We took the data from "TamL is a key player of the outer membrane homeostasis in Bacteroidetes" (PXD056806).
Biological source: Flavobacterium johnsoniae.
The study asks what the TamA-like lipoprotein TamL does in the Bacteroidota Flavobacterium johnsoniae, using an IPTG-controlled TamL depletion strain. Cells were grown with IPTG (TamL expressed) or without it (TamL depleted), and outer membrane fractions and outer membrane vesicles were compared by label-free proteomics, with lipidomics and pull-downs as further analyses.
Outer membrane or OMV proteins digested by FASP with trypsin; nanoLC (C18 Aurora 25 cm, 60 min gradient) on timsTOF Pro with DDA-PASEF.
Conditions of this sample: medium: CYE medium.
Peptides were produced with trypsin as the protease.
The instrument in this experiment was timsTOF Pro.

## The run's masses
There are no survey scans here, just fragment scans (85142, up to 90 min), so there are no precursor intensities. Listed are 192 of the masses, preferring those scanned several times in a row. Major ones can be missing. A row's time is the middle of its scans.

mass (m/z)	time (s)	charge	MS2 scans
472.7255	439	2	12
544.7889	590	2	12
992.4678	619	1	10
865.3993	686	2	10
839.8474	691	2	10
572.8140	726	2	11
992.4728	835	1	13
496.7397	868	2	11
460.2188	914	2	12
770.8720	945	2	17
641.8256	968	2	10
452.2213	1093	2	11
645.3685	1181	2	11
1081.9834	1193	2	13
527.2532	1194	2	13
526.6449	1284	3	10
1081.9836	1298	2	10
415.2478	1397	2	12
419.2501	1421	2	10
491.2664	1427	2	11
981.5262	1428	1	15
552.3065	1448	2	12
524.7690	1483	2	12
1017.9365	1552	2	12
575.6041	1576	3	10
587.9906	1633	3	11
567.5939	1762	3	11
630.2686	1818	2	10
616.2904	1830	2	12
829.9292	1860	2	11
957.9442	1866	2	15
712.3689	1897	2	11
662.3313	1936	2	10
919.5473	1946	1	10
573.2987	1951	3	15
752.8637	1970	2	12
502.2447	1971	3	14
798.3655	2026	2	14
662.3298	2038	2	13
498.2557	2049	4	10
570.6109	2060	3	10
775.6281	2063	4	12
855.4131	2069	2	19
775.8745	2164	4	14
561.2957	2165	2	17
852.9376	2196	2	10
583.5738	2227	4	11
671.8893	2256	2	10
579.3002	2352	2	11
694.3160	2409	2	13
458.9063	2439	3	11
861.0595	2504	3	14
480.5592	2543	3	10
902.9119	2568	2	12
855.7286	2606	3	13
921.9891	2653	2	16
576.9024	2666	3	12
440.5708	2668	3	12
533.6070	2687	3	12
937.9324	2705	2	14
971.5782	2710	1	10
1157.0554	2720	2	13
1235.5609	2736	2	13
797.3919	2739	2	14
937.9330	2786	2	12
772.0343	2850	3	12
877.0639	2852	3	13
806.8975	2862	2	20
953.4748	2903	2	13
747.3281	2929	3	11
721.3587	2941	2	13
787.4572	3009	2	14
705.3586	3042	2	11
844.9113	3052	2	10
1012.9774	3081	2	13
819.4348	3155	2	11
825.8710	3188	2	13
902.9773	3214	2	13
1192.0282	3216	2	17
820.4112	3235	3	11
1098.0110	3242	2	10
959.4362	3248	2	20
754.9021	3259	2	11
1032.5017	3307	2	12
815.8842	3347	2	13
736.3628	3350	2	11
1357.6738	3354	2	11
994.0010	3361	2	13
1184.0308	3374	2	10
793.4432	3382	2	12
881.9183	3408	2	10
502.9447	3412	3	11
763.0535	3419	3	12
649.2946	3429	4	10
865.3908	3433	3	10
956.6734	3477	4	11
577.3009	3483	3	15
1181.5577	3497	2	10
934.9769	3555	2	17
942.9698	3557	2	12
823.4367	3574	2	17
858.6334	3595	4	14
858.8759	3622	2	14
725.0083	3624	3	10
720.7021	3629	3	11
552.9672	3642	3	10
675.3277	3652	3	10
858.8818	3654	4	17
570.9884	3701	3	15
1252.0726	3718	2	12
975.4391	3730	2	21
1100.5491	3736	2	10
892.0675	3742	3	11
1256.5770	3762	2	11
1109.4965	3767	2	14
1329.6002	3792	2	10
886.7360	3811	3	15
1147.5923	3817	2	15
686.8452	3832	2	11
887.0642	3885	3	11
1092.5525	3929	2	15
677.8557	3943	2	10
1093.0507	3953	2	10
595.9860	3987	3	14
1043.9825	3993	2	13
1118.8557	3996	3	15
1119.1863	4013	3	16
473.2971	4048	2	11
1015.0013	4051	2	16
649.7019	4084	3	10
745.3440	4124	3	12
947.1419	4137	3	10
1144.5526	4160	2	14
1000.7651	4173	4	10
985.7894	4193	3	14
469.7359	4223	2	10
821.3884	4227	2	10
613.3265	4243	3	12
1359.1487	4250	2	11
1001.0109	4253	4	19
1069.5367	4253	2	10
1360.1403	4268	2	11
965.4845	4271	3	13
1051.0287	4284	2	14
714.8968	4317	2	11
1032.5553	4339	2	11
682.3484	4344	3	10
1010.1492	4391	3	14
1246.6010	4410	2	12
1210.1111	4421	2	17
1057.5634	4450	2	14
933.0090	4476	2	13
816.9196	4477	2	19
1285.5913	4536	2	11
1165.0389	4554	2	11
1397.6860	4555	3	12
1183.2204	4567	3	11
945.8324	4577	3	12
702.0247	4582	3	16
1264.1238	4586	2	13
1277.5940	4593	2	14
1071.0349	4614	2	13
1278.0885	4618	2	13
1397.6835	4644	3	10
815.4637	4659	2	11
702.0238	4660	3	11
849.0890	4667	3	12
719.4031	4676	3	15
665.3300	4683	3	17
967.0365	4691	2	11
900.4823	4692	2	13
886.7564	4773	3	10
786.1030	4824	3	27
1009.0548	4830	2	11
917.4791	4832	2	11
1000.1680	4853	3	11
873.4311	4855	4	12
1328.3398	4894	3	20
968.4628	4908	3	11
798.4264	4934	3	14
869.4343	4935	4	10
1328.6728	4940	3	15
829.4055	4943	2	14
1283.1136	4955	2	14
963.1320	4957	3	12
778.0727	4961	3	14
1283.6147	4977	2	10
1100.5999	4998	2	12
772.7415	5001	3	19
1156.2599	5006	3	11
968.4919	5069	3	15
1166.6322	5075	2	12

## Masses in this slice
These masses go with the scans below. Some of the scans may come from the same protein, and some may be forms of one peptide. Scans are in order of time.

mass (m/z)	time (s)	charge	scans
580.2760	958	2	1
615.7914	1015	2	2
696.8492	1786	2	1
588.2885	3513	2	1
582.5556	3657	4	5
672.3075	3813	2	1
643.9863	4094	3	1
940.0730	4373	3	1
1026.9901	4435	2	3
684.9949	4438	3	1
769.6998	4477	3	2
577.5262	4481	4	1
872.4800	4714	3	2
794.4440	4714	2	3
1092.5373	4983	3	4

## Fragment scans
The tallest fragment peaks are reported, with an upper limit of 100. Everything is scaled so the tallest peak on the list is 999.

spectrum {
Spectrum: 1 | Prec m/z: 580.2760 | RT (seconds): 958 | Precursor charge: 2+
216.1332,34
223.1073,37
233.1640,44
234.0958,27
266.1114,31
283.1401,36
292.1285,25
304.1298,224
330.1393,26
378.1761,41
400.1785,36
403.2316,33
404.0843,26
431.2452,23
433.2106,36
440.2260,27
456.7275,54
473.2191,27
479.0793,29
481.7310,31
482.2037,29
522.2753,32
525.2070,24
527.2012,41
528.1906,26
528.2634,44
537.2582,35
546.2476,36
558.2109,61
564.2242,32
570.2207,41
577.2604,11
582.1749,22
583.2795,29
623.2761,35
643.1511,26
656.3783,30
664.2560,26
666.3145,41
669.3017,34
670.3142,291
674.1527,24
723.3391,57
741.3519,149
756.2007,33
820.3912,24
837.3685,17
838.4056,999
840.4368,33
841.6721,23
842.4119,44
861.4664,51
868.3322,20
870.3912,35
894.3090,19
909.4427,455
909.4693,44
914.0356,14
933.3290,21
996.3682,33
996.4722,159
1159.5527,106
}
First choice: YSAPASGSYTR 0.99
Source protein: oxoglutarate dehydrogenase (succinyl-transferring) (SAMN05444388_101694, A0A1M6QCM0)
Assignments: {"223.1073": "a2", "283.1401": "y5-H2O²⁺", "304.1298": "b3-H2O", "577.2604": "b6", "583.2795": "y5", "670.3142": "y6", "723.3391": "y7-H2O", "741.3519": "y7", "820.3912": "y8-H2O", "838.4056": "y8", "909.4427": "y9", "996.4722": "y10"}

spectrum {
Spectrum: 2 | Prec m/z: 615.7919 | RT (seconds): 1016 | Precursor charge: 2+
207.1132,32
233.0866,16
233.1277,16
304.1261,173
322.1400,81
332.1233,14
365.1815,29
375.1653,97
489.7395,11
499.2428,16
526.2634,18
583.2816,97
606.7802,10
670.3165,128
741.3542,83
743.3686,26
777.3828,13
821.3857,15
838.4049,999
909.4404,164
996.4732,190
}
Compared with scan 1, the neutral mass is about 71.03 Da heavier. The peaks in common include that scan's y5, y6, y7, y8, y9 and y10.
First choice: AYSAPASGSYTR 0.99
Source protein: oxoglutarate dehydrogenase (succinyl-transferring) (SAMN05444388_101694, A0A1M6QCM0)
Assignments: {"207.1132": "a2", "304.1261": "b3-H2O", "322.1400": "b3", "375.1653": "b4-H2O", "489.7395": "y10-H2O²⁺", "526.2634": "y4", "583.2816": "y5", "606.7802": "precursor-H2O²⁺", "670.3165": "y6", "741.3542": "y7", "821.3857": "y8-NH3", "838.4049": "y8", "909.4404": "y9", "996.4732": "y10"}

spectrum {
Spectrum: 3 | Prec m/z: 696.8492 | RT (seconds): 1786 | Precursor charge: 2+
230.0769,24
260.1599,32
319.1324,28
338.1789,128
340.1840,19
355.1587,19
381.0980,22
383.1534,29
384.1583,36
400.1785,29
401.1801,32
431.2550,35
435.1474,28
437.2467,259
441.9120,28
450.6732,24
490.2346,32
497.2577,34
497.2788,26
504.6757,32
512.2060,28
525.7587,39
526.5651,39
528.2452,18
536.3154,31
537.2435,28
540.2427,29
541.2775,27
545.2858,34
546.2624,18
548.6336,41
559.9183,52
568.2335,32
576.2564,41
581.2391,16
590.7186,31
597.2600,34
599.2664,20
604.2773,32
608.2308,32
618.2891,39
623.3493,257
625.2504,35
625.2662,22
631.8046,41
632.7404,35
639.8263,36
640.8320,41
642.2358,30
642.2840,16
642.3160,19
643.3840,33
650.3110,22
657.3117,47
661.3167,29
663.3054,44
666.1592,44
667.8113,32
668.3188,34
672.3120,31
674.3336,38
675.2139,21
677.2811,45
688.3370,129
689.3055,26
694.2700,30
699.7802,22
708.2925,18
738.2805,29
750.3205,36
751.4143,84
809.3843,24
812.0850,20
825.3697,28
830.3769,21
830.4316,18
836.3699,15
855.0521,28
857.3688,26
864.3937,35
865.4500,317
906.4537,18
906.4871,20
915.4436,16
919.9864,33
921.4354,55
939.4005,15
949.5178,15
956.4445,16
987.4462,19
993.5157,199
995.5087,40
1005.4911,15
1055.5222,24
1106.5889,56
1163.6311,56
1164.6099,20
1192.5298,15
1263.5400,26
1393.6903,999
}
First choice: NTTPNNQTIYAR 0.90
Source protein: Gliding motility-associated C-terminal domain-containing protein (SAMN05444388_102510, A0A1M5JFP3)
Assignments: {"528.2452": "b5", "623.3493": "y5", "625.2504": "b6-NH3", "639.8263": "y11²⁺", "642.2840": "b6", "688.3370": "precursor-NH3²⁺", "751.4143": "y6", "865.4500": "y7"}

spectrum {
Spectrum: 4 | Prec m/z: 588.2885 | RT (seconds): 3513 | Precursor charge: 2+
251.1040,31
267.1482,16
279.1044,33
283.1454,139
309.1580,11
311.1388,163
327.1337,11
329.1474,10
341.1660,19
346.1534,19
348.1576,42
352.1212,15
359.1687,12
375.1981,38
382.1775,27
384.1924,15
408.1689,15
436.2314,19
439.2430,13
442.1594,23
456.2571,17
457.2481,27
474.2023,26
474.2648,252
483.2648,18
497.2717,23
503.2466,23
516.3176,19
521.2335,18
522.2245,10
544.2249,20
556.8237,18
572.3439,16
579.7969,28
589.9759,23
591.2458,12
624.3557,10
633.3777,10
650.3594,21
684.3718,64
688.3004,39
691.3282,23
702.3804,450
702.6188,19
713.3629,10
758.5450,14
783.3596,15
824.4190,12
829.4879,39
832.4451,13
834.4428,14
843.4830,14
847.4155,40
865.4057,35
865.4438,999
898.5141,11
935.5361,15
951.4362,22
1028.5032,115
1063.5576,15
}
First choice: FYYDIVAER 0.99
Source protein: oxoglutarate dehydrogenase (succinyl-transferring) (SAMN05444388_101694, A0A1M6QCM0)
Assignments: {"283.1454": "a2", "311.1388": "b2", "327.1337": "internal YY", "375.1981": "y3", "442.1594": "internal YYD", "456.2571": "y4-H2O", "474.2023": "b3", "474.2648": "y4", "684.3718": "y6-H2O", "702.3804": "y6", "865.4438": "y7", "1028.5032": "y8"}

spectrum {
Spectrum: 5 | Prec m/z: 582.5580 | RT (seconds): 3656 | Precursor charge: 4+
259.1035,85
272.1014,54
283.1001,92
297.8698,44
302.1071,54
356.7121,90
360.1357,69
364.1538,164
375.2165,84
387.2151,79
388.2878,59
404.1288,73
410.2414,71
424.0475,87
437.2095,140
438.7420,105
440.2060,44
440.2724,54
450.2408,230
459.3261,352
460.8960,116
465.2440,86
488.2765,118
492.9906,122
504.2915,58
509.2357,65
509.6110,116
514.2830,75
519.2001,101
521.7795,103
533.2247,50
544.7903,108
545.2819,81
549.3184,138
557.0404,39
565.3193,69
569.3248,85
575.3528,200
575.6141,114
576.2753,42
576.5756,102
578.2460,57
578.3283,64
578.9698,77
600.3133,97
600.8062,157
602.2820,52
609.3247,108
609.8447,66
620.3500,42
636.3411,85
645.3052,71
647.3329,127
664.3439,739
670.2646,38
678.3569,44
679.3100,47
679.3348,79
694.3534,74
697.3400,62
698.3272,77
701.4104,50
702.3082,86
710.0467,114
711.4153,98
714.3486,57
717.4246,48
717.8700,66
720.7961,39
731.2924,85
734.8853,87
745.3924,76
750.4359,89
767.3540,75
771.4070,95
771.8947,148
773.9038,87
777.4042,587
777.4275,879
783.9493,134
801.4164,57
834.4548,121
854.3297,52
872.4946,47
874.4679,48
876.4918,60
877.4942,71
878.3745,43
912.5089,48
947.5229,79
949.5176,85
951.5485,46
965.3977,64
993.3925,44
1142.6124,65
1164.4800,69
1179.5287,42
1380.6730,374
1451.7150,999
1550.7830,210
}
First choice: AQHLVDIVAYEDVYHNAIKK with an M+1 precursor 0.35; else WEGLSHQKIGEDLGISTETVK 0.05; else other 0.60
The fragments do not clearly separate these candidates.
Source protein: Protease-4 (SAMN05444388_101194, A0A1M5G010), if the peptide is right
Assignments under the best match: {"388.2878": "y3", "438.7420": "b8²⁺", "450.2408": "b4", "459.3261": "y4", "465.2440": "internal HLVD", "549.3184": "b5", "600.3133": "y10-NH3²⁺", "636.3411": "a6", "664.3439": "b6", "777.4275": "b7", "876.4918": "b8", "877.4942": "b8+i", "947.5229": "b9"}

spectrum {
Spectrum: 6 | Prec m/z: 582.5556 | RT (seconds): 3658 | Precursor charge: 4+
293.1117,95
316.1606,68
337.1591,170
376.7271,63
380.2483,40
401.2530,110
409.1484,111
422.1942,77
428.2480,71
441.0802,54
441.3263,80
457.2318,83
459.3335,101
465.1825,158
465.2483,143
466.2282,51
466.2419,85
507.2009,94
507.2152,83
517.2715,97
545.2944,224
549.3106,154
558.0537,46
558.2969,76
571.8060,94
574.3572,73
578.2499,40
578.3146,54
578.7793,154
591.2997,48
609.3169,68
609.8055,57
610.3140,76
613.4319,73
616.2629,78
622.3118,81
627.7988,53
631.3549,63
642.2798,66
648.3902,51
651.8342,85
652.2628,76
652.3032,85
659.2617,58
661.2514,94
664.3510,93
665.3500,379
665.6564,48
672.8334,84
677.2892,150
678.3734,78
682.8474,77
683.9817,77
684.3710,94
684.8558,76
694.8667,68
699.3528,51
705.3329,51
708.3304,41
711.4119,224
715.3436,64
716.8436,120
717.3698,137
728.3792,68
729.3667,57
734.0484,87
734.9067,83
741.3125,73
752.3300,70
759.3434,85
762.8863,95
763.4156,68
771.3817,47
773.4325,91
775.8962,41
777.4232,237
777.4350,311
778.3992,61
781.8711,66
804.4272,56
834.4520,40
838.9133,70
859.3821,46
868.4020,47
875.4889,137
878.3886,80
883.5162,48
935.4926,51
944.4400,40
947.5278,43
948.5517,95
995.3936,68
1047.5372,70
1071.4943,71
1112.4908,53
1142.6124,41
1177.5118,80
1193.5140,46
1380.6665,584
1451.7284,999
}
First choice: not identified

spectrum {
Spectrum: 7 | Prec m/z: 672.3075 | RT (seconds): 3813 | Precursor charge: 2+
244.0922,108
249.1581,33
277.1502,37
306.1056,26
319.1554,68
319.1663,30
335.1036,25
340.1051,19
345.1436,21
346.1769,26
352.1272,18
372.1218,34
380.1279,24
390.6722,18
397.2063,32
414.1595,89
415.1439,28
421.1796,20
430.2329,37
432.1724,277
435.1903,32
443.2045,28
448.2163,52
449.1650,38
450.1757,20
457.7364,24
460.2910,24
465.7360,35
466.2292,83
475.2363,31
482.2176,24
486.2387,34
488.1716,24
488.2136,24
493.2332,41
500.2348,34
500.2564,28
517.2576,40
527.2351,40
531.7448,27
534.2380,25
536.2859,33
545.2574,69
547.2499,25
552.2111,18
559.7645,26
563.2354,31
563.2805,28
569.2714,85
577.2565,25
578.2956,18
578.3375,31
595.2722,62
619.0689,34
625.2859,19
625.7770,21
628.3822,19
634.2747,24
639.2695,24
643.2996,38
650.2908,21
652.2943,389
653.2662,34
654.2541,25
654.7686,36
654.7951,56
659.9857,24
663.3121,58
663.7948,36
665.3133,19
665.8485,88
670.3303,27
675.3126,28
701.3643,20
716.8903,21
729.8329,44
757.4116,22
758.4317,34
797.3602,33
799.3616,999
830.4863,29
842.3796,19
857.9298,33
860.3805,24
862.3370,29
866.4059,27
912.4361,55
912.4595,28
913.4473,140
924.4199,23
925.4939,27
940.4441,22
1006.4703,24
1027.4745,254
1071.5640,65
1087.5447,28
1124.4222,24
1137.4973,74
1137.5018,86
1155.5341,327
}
First choice: STQDIFGEFDGK 0.99
Source protein: oxoglutarate dehydrogenase (succinyl-transferring) (SAMN05444388_101694, A0A1M6QCM0)
Assignments: {"244.0922": "internal QD", "345.1436": "internal TQD", "414.1595": "b4-H2O", "415.1439": "b4-NH3", "432.1724": "b4", "448.2163": "y4-H2O", "449.1650": "internal GEFD", "466.2292": "y4", "545.2574": "b5", "577.2565": "y5-H2O", "595.2722": "y5", "652.2943": "y6", "663.7948": "precursor-NH3²⁺", "799.3616": "y7", "860.3805": "b8-H2O", "1027.4745": "y9", "1155.5341": "y10"}

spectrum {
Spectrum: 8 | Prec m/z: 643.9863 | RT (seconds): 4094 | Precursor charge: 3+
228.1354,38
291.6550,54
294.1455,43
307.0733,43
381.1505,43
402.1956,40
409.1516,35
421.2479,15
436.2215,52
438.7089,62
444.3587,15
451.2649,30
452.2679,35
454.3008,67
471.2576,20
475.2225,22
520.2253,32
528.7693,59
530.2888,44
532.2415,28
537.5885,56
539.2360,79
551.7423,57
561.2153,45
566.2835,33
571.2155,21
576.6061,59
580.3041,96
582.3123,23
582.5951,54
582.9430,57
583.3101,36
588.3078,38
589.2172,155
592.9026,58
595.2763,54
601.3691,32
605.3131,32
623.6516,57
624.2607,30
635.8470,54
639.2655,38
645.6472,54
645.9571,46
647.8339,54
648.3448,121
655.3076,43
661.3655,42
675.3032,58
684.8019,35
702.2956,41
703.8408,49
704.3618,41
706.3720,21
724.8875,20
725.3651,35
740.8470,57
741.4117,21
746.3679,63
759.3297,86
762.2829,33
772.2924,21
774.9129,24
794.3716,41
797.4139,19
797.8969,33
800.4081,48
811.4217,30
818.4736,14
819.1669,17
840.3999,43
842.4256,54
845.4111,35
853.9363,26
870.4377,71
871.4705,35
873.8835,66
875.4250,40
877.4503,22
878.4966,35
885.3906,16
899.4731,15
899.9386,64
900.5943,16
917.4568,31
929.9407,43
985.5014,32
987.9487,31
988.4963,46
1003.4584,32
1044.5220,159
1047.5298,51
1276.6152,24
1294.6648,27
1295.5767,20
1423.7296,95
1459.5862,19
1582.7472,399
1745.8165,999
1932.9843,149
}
First choice: AIYC(cam)QHIGIEYMYIR 0.98
Source protein: oxoglutarate dehydrogenase (succinyl-transferring) (SAMN05444388_101694, A0A1M6QCM0)
Assignments: {"291.6550": "y4²⁺", "451.2649": "y3", "528.7693": "b9²⁺", "539.2360": "internal C(cam)QHI", "582.3123": "y4", "589.2172": "internal YC(cam)QH", "647.8339": "y10²⁺", "929.9407": "y14²⁺", "1044.5220": "y8", "1294.6648": "y10", "1582.7472": "y12", "1745.8165": "y13"}

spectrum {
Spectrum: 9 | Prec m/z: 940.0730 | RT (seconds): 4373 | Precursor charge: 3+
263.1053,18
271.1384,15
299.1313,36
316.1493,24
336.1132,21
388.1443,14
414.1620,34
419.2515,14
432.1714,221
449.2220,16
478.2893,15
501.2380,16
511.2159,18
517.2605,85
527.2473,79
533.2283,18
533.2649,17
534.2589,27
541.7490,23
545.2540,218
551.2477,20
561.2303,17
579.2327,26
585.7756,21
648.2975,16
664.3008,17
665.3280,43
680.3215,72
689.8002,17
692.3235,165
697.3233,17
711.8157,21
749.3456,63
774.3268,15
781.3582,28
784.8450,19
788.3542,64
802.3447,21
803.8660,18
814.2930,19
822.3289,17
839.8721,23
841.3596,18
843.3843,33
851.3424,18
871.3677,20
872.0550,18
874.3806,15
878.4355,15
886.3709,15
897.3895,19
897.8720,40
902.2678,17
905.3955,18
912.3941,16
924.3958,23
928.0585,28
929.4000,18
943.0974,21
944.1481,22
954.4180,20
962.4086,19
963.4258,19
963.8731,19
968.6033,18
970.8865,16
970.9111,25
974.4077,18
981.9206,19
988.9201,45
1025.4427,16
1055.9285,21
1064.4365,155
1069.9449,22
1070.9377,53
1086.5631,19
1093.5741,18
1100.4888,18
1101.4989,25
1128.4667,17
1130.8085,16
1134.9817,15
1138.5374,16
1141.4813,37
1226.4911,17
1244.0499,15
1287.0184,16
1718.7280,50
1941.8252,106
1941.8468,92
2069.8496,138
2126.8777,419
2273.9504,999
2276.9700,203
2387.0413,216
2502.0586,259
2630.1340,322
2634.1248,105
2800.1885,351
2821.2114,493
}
Compared with scan 7, the neutral mass is about 1474.60 Da heavier. Shared peaks include that scan's b4 and b5. Moved by the same mass: scan 7's y5 to 2069.8496 (y17 here), y6 to 2126.8777 (y18 here), y7 to 2273.9504 (y19 here), y9 to 2502.0586 (y21 here), y10 to 2630.1340 (y22 here).
First choice: STQDIFGEFDGKDYDQEYFDGDVK 0.99
Source protein: oxoglutarate dehydrogenase (succinyl-transferring) (SAMN05444388_101694, A0A1M6QCM0)
Assignments: {"299.1313": "b3-H2O", "414.1620": "b4-H2O", "432.1714": "b4", "517.2605": "a5", "527.2473": "b5-H2O", "533.2649": "y5", "541.7490": "y9-H2O²⁺", "545.2540": "b5", "680.3215": "y6", "689.8002": "y11²⁺", "692.3235": "b6", "711.8157": "b13-H2O²⁺", "749.3456": "b7", "802.3447": "b14²⁺", "839.8721": "y14²⁺", "843.3843": "y7", "851.3424": "b15-NH3²⁺", "897.3895": "y15²⁺", "954.4180": "y8-H2O", "962.4086": "y16-NH3²⁺", "970.9111": "y16²⁺", "1025.4427": "b9", "1069.9449": "b18²⁺", "1100.4888": "y9", "1128.4667": "y19-H2O²⁺", "1134.9817": "b19-NH3²⁺", "1287.0184": "b22²⁺", "1718.7280": "b15", "2069.8496": "y17", "2126.8777": "y18", "2273.9504": "y19", "2387.0413": "y20", "2502.0586": "y21", "2630.1340": "y22"}

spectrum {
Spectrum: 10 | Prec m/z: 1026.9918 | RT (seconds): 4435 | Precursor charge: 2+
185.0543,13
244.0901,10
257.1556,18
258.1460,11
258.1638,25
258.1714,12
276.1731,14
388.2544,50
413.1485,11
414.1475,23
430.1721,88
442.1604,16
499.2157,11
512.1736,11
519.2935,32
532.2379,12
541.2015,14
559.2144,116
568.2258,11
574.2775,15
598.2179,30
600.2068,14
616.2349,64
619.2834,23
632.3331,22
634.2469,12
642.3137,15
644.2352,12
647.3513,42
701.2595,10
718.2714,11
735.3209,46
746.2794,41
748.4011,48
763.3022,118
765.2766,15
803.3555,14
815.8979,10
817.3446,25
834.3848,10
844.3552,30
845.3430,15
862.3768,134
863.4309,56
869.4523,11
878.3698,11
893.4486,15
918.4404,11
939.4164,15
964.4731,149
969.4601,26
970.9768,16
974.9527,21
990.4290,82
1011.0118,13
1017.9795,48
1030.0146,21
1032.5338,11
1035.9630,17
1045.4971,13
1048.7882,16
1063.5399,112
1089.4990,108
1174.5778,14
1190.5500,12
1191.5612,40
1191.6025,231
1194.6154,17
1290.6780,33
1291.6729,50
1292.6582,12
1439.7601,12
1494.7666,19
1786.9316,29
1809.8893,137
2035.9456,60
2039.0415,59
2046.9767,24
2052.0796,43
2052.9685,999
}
First choice: NEWEGFVQVTDTQMLQK 0.99
Source protein: oxoglutarate dehydrogenase (succinyl-transferring) (SAMN05444388_101694, A0A1M6QCM0)
Assignments: {"244.0901": "b2", "258.1460": "y2-NH3", "388.2544": "y3", "413.1485": "b3-NH3", "430.1721": "b3", "519.2935": "y4", "541.2015": "b4-H2O", "559.2144": "b4", "598.2179": "b5-H2O", "616.2349": "b5", "647.3513": "y5", "746.2794": "b6-NH3", "748.4011": "y6", "763.3022": "b6", "844.3552": "b7-H2O", "845.3430": "b7-NH3", "862.3768": "b7", "863.4309": "y7", "964.4731": "y8", "990.4290": "b8", "1017.9795": "precursor-H2O²⁺", "1063.5399": "y9", "1089.4990": "b9", "1174.5778": "y10-NH3", "1190.5500": "b10", "1191.6025": "y10", "1290.6780": "y11", "1291.6729": "y11+i", "1494.7666": "y13", "1809.8893": "y15", "2052.9685": "precursor"}

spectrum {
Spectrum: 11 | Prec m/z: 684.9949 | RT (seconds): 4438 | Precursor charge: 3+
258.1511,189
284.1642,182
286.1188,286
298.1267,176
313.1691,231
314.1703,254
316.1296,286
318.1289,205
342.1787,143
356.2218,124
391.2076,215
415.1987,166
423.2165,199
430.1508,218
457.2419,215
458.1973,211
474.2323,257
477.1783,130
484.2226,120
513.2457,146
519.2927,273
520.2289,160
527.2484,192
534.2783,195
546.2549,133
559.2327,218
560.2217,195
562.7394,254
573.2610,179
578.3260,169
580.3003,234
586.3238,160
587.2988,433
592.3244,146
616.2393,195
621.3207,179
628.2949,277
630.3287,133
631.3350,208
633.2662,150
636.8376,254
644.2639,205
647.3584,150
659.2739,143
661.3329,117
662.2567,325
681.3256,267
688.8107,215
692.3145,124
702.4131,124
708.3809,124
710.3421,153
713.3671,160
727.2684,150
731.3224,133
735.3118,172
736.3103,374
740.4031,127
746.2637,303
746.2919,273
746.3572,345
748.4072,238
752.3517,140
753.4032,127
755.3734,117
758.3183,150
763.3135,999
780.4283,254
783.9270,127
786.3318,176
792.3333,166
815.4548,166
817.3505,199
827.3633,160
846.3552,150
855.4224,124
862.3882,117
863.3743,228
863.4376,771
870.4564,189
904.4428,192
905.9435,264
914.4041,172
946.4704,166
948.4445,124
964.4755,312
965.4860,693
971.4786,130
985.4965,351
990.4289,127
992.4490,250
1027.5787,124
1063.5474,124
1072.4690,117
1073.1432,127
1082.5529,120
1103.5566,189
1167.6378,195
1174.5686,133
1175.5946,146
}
Same neutral mass as scan 10, at another charge and at about the same time. Recurring here: scan 10's b7, b8, y4, y5, y6, y7, y8 and y9.
First choice: NEWEGFVQVTDTQMLQK 0.99
Source protein: oxoglutarate dehydrogenase (succinyl-transferring) (SAMN05444388_101694, A0A1M6QCM0)
Assignments: {"258.1511": "y2-NH3", "318.1289": "internal TDT", "423.2165": "y7-H2O²⁺", "474.2323": "y8-NH3²⁺", "519.2927": "y4", "587.2988": "y10-H2O²⁺", "616.2393": "b5", "630.3287": "y5-NH3", "636.8376": "y11-H2O²⁺", "647.3584": "y5", "735.3118": "a6", "746.2919": "b6-NH3", "748.4072": "y6", "763.3135": "b6", "862.3882": "b7", "863.4376": "y7", "946.4704": "y8-H2O", "964.4755": "y8", "990.4289": "b8", "1063.5474": "y9", "1072.4690": "b9-NH3", "1174.5686": "y10-NH3"}

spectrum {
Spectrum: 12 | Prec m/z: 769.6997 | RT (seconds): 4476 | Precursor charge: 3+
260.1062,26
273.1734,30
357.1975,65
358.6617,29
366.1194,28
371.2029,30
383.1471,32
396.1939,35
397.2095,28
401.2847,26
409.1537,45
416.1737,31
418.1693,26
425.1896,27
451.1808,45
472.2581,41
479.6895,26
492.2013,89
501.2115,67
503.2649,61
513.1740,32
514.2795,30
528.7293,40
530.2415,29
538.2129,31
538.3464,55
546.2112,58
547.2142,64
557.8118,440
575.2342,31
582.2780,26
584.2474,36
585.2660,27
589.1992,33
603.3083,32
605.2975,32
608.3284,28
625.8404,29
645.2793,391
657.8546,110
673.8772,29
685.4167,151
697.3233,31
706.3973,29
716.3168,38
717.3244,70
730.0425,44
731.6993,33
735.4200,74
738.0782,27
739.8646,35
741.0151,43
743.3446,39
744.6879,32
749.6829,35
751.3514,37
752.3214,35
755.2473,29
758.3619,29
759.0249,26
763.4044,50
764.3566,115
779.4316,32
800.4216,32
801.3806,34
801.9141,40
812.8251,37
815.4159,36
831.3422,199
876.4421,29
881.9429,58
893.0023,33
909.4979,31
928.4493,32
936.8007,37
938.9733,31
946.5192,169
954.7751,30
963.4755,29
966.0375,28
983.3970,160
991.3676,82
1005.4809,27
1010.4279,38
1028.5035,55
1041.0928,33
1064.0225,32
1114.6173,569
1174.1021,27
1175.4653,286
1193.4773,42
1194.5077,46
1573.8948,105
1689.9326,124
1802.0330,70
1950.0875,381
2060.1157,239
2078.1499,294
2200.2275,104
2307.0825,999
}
First choice: HNMYVADC(cam)TTPANFFHLLR 0.99
Source protein: oxoglutarate dehydrogenase (succinyl-transferring) (SAMN05444388_101694, A0A1M6QCM0)
Assignments: {"358.6617": "b6²⁺", "366.1194": "b3-NH3", "383.1471": "b3", "401.2847": "y3", "409.1537": "internal NMY", "416.1737": "b7²⁺", "538.2129": "b9-NH3²⁺", "538.3464": "y4", "546.2112": "b4", "557.8118": "y9²⁺", "608.3284": "y10²⁺", "645.2793": "b5", "685.4167": "y5", "716.3168": "b6", "831.3422": "b7", "946.5192": "y7", "991.3676": "b8", "1010.4279": "b17²⁺", "1028.5035": "y17²⁺", "1114.6173": "y9", "1175.4653": "b10-H2O", "1193.4773": "b10", "2307.0825": "precursor"}

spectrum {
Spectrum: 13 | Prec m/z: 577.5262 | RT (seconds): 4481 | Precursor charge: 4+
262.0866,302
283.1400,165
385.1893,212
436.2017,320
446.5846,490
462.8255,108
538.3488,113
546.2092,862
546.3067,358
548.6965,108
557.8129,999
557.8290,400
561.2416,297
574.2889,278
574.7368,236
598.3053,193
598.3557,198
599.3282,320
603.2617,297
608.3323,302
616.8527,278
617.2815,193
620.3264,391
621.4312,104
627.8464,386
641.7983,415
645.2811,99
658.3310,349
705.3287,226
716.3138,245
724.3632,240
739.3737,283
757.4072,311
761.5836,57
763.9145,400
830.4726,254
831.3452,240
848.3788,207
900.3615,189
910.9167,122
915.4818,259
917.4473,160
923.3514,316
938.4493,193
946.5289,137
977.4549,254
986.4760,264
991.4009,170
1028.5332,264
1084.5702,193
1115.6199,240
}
Same neutral mass as scan 12, in a different charge state and at about the same time. Shared peaks include scan 12's b4, b5, b6, b7, y4, y7, y9²⁺ and y10²⁺.
First choice: HNMYVADC(cam)TTPANFFHLLR 0.90
Source protein: oxoglutarate dehydrogenase (succinyl-transferring) (SAMN05444388_101694, A0A1M6QCM0)
Assignments: {"283.1400": "internal PAN", "538.3488": "y4", "546.2092": "b4", "557.8129": "y9²⁺", "599.3282": "y10-H2O²⁺", "608.3323": "y10²⁺", "645.2811": "b5", "716.3138": "b6", "831.3452": "b7", "946.5289": "y7"}

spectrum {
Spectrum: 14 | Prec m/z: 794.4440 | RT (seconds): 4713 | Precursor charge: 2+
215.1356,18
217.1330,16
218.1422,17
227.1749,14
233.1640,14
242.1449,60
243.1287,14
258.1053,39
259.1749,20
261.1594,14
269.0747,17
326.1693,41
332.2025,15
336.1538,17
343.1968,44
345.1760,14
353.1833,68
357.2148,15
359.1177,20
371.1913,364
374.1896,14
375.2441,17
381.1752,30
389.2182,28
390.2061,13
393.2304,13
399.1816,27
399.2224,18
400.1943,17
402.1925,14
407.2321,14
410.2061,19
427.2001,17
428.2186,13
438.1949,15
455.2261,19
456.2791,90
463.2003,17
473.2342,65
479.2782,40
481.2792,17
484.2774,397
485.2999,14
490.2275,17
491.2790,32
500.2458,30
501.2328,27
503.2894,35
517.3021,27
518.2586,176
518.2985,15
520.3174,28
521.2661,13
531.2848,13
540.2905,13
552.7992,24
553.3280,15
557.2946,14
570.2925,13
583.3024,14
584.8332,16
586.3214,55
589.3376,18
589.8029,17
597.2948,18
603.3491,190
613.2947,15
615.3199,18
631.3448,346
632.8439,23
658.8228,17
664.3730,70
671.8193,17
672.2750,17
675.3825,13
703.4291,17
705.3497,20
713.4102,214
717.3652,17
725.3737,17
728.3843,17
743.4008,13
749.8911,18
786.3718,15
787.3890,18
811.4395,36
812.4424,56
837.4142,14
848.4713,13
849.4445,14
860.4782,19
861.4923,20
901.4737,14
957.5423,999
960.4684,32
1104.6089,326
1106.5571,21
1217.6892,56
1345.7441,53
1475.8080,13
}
First choice: IEQLFPFPVEQIK 0.99
Source protein: oxoglutarate dehydrogenase (succinyl-transferring) (SAMN05444388_101694, A0A1M6QCM0)
Assignments: {"215.1356": "a2", "233.1640": "internal LF-CO", "261.1594": "internal LF", "326.1693": "internal PVE", "343.1968": "a3", "353.1833": "b3-H2O", "357.2148": "y6²⁺", "371.1913": "b3", "389.2182": "internal QLF", "456.2791": "a4", "479.2782": "y8²⁺", "484.2774": "b4", "517.3021": "y4", "518.2586": "internal EQLF", "552.7992": "y9²⁺", "570.2925": "internal PFPVE", "603.3491": "a5", "631.3448": "b5", "664.3730": "y11-H2O²⁺", "713.4102": "y6", "728.3843": "b6", "860.4782": "y7", "957.5423": "y8", "1104.6089": "y9", "1217.6892": "y10", "1345.7441": "y11"}

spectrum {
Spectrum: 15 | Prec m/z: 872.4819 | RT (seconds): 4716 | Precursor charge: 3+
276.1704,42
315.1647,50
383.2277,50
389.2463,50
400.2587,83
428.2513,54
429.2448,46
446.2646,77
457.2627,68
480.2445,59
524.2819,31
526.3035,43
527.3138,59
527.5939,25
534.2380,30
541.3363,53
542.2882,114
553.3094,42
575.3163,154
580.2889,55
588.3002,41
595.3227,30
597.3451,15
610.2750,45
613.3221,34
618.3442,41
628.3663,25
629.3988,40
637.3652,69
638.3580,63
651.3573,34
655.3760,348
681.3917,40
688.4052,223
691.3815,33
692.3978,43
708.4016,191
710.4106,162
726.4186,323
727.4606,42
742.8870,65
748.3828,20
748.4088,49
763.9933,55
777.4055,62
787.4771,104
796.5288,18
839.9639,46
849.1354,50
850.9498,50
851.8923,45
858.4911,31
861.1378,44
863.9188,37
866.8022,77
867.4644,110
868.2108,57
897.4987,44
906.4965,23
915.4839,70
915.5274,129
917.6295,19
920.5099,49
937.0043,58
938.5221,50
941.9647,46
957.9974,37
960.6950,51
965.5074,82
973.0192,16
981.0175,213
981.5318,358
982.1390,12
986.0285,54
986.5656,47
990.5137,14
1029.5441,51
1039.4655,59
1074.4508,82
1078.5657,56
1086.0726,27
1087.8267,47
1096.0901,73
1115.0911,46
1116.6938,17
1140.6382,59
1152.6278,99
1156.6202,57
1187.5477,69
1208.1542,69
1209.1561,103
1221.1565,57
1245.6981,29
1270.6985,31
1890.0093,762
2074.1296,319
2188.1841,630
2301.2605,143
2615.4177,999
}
First choice: SININLAPNPSHLETVGAVIEGITR 0.99
Source protein: oxoglutarate dehydrogenase (succinyl-transferring) (SAMN05444388_101694, A0A1M6QCM0)
Assignments: {"276.1704": "y2", "315.1647": "b3", "389.2463": "y3", "400.2587": "a4", "428.2513": "b4", "429.2448": "y4-NH3", "446.2646": "y4", "524.2819": "b5-H2O", "542.2882": "b5", "575.3163": "y5", "637.3652": "b6-H2O", "638.3580": "b6-NH3", "655.3760": "b6", "688.4052": "y6", "708.4016": "b7-H2O", "726.4186": "b7", "787.4771": "y7", "839.9639": "y16²⁺", "850.9498": "b16²⁺", "858.4911": "y8", "866.8022": "precursor-NH3³⁺", "897.4987": "y9-H2O", "915.5274": "y9", "937.0043": "y18-NH3²⁺", "981.0175": "y19²⁺", "1086.0726": "y21-NH3²⁺", "1208.1542": "y23²⁺", "1221.1565": "b24²⁺", "1890.0093": "y18", "2074.1296": "y20", "2188.1841": "y21", "2301.2605": "y22", "2615.4177": "precursor"}

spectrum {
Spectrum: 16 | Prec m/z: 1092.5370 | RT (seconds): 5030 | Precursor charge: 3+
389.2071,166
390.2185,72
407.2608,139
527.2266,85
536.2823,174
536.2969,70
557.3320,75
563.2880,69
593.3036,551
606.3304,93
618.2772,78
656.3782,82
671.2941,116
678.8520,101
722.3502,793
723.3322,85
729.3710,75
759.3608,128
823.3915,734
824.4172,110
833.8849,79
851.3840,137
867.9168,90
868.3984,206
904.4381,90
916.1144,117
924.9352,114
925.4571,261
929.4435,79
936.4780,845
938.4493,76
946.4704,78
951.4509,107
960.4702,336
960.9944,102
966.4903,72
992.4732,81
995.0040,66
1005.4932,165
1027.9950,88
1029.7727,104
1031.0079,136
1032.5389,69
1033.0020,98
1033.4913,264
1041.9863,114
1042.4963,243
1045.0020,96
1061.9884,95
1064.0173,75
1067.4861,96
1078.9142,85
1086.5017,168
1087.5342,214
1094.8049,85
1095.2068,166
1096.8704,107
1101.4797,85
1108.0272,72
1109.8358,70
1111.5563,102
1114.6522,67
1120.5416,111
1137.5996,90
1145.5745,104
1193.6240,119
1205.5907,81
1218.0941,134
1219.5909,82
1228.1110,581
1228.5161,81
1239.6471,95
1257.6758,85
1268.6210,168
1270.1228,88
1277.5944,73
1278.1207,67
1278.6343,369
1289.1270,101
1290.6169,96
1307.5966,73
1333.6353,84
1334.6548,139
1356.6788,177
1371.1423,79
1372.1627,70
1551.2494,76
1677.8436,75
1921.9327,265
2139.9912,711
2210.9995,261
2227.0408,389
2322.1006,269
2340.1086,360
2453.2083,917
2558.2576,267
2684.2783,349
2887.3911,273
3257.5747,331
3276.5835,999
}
First choice: KVGYDNNTLDWGTAEALAYGSLLTEGFDVR 0.99
Source protein: oxoglutarate dehydrogenase (succinyl-transferring) (SAMN05444388_101694, A0A1M6QCM0)
Assignments: {"389.2071": "y3", "536.2823": "y4", "563.2880": "b5", "593.3036": "y5", "678.8520": "y12²⁺", "722.3502": "y6", "759.3608": "b14-H2O²⁺", "823.3915": "y7", "868.3984": "b16²⁺", "924.9352": "b17²⁺", "936.4780": "y8", "951.4509": "b18-H2O²⁺", "960.4702": "b18²⁺", "1005.4932": "b9", "1032.5389": "y9-NH3", "1033.0020": "b19-H2O²⁺", "1033.4913": "b19-NH3²⁺", "1041.9863": "b19²⁺", "1042.4963": "b19²⁺+i", "1061.9884": "b20-NH3²⁺", "1120.5416": "b10", "1193.6240": "y11", "1218.0941": "b23-H2O²⁺", "1268.6210": "b24-H2O²⁺", "1333.6353": "b25-NH3²⁺", "1356.6788": "y12", "1551.2494": "b29²⁺", "2139.9912": "b20", "2227.0408": "b21", "2322.1006": "b22-H2O", "2340.1086": "b22", "2453.2083": "b23", "2887.3911": "b27"}

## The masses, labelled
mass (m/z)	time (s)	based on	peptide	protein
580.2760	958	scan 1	YSAPASGSYTR	oxoglutarate dehydrogenase (succinyl-transferring) (A0A1M6QCM0)
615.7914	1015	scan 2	AYSAPASGSYTR	oxoglutarate dehydrogenase (succinyl-transferring) (A0A1M6QCM0)
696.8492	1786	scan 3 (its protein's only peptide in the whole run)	NTTPNNQTIYAR	Gliding motility-associated C-terminal domain-containing protein (A0A1M5JFP3) (rests on one peptide)
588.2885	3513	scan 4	FYYDIVAER	oxoglutarate dehydrogenase (succinyl-transferring) (A0A1M6QCM0)
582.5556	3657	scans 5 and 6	AQHLVDIVAYEDVYHNAIKK with an M+1 precursor (only a guess)	Protease-4 (A0A1M5G010), if the peptide is right
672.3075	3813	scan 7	STQDIFGEFDGK	oxoglutarate dehydrogenase (succinyl-transferring) (A0A1M6QCM0)
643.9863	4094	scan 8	AIYC(cam)QHIGIEYMYIR	oxoglutarate dehydrogenase (succinyl-transferring) (A0A1M6QCM0)
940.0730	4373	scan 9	STQDIFGEFDGKDYDQEYFDGDVK	oxoglutarate dehydrogenase (succinyl-transferring) (A0A1M6QCM0)
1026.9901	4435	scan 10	NEWEGFVQVTDTQMLQK	oxoglutarate dehydrogenase (succinyl-transferring) (A0A1M6QCM0)
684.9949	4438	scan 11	NEWEGFVQVTDTQMLQK	oxoglutarate dehydrogenase (succinyl-transferring) (A0A1M6QCM0)
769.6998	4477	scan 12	HNMYVADC(cam)TTPANFFHLLR	oxoglutarate dehydrogenase (succinyl-transferring) (A0A1M6QCM0)
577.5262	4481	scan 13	HNMYVADC(cam)TTPANFFHLLR	oxoglutarate dehydrogenase (succinyl-transferring) (A0A1M6QCM0)
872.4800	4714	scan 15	SININLAPNPSHLETVGAVIEGITR	oxoglutarate dehydrogenase (succinyl-transferring) (A0A1M6QCM0)
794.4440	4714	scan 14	IEQLFPFPVEQIK	oxoglutarate dehydrogenase (succinyl-transferring) (A0A1M6QCM0)
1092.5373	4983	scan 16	KVGYDNNTLDWGTAEALAYGSLLTEGFDVR	oxoglutarate dehydrogenase (succinyl-transferring) (A0A1M6QCM0)

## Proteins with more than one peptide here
- Scans 1, 2, 4, 7, 8, 9, 10, 11, 12, 13, 14, 15 and 16: 11 peptides of oxoglutarate dehydrogenase (succinyl-transferring) (SAMN05444388_101694, A0A1M6QCM0). These scans cover residues 148-162, 262-285, 301-325, 523-539, 577-606, 738-756, 817-825, 838-850 and 894-905 of its 924 residues.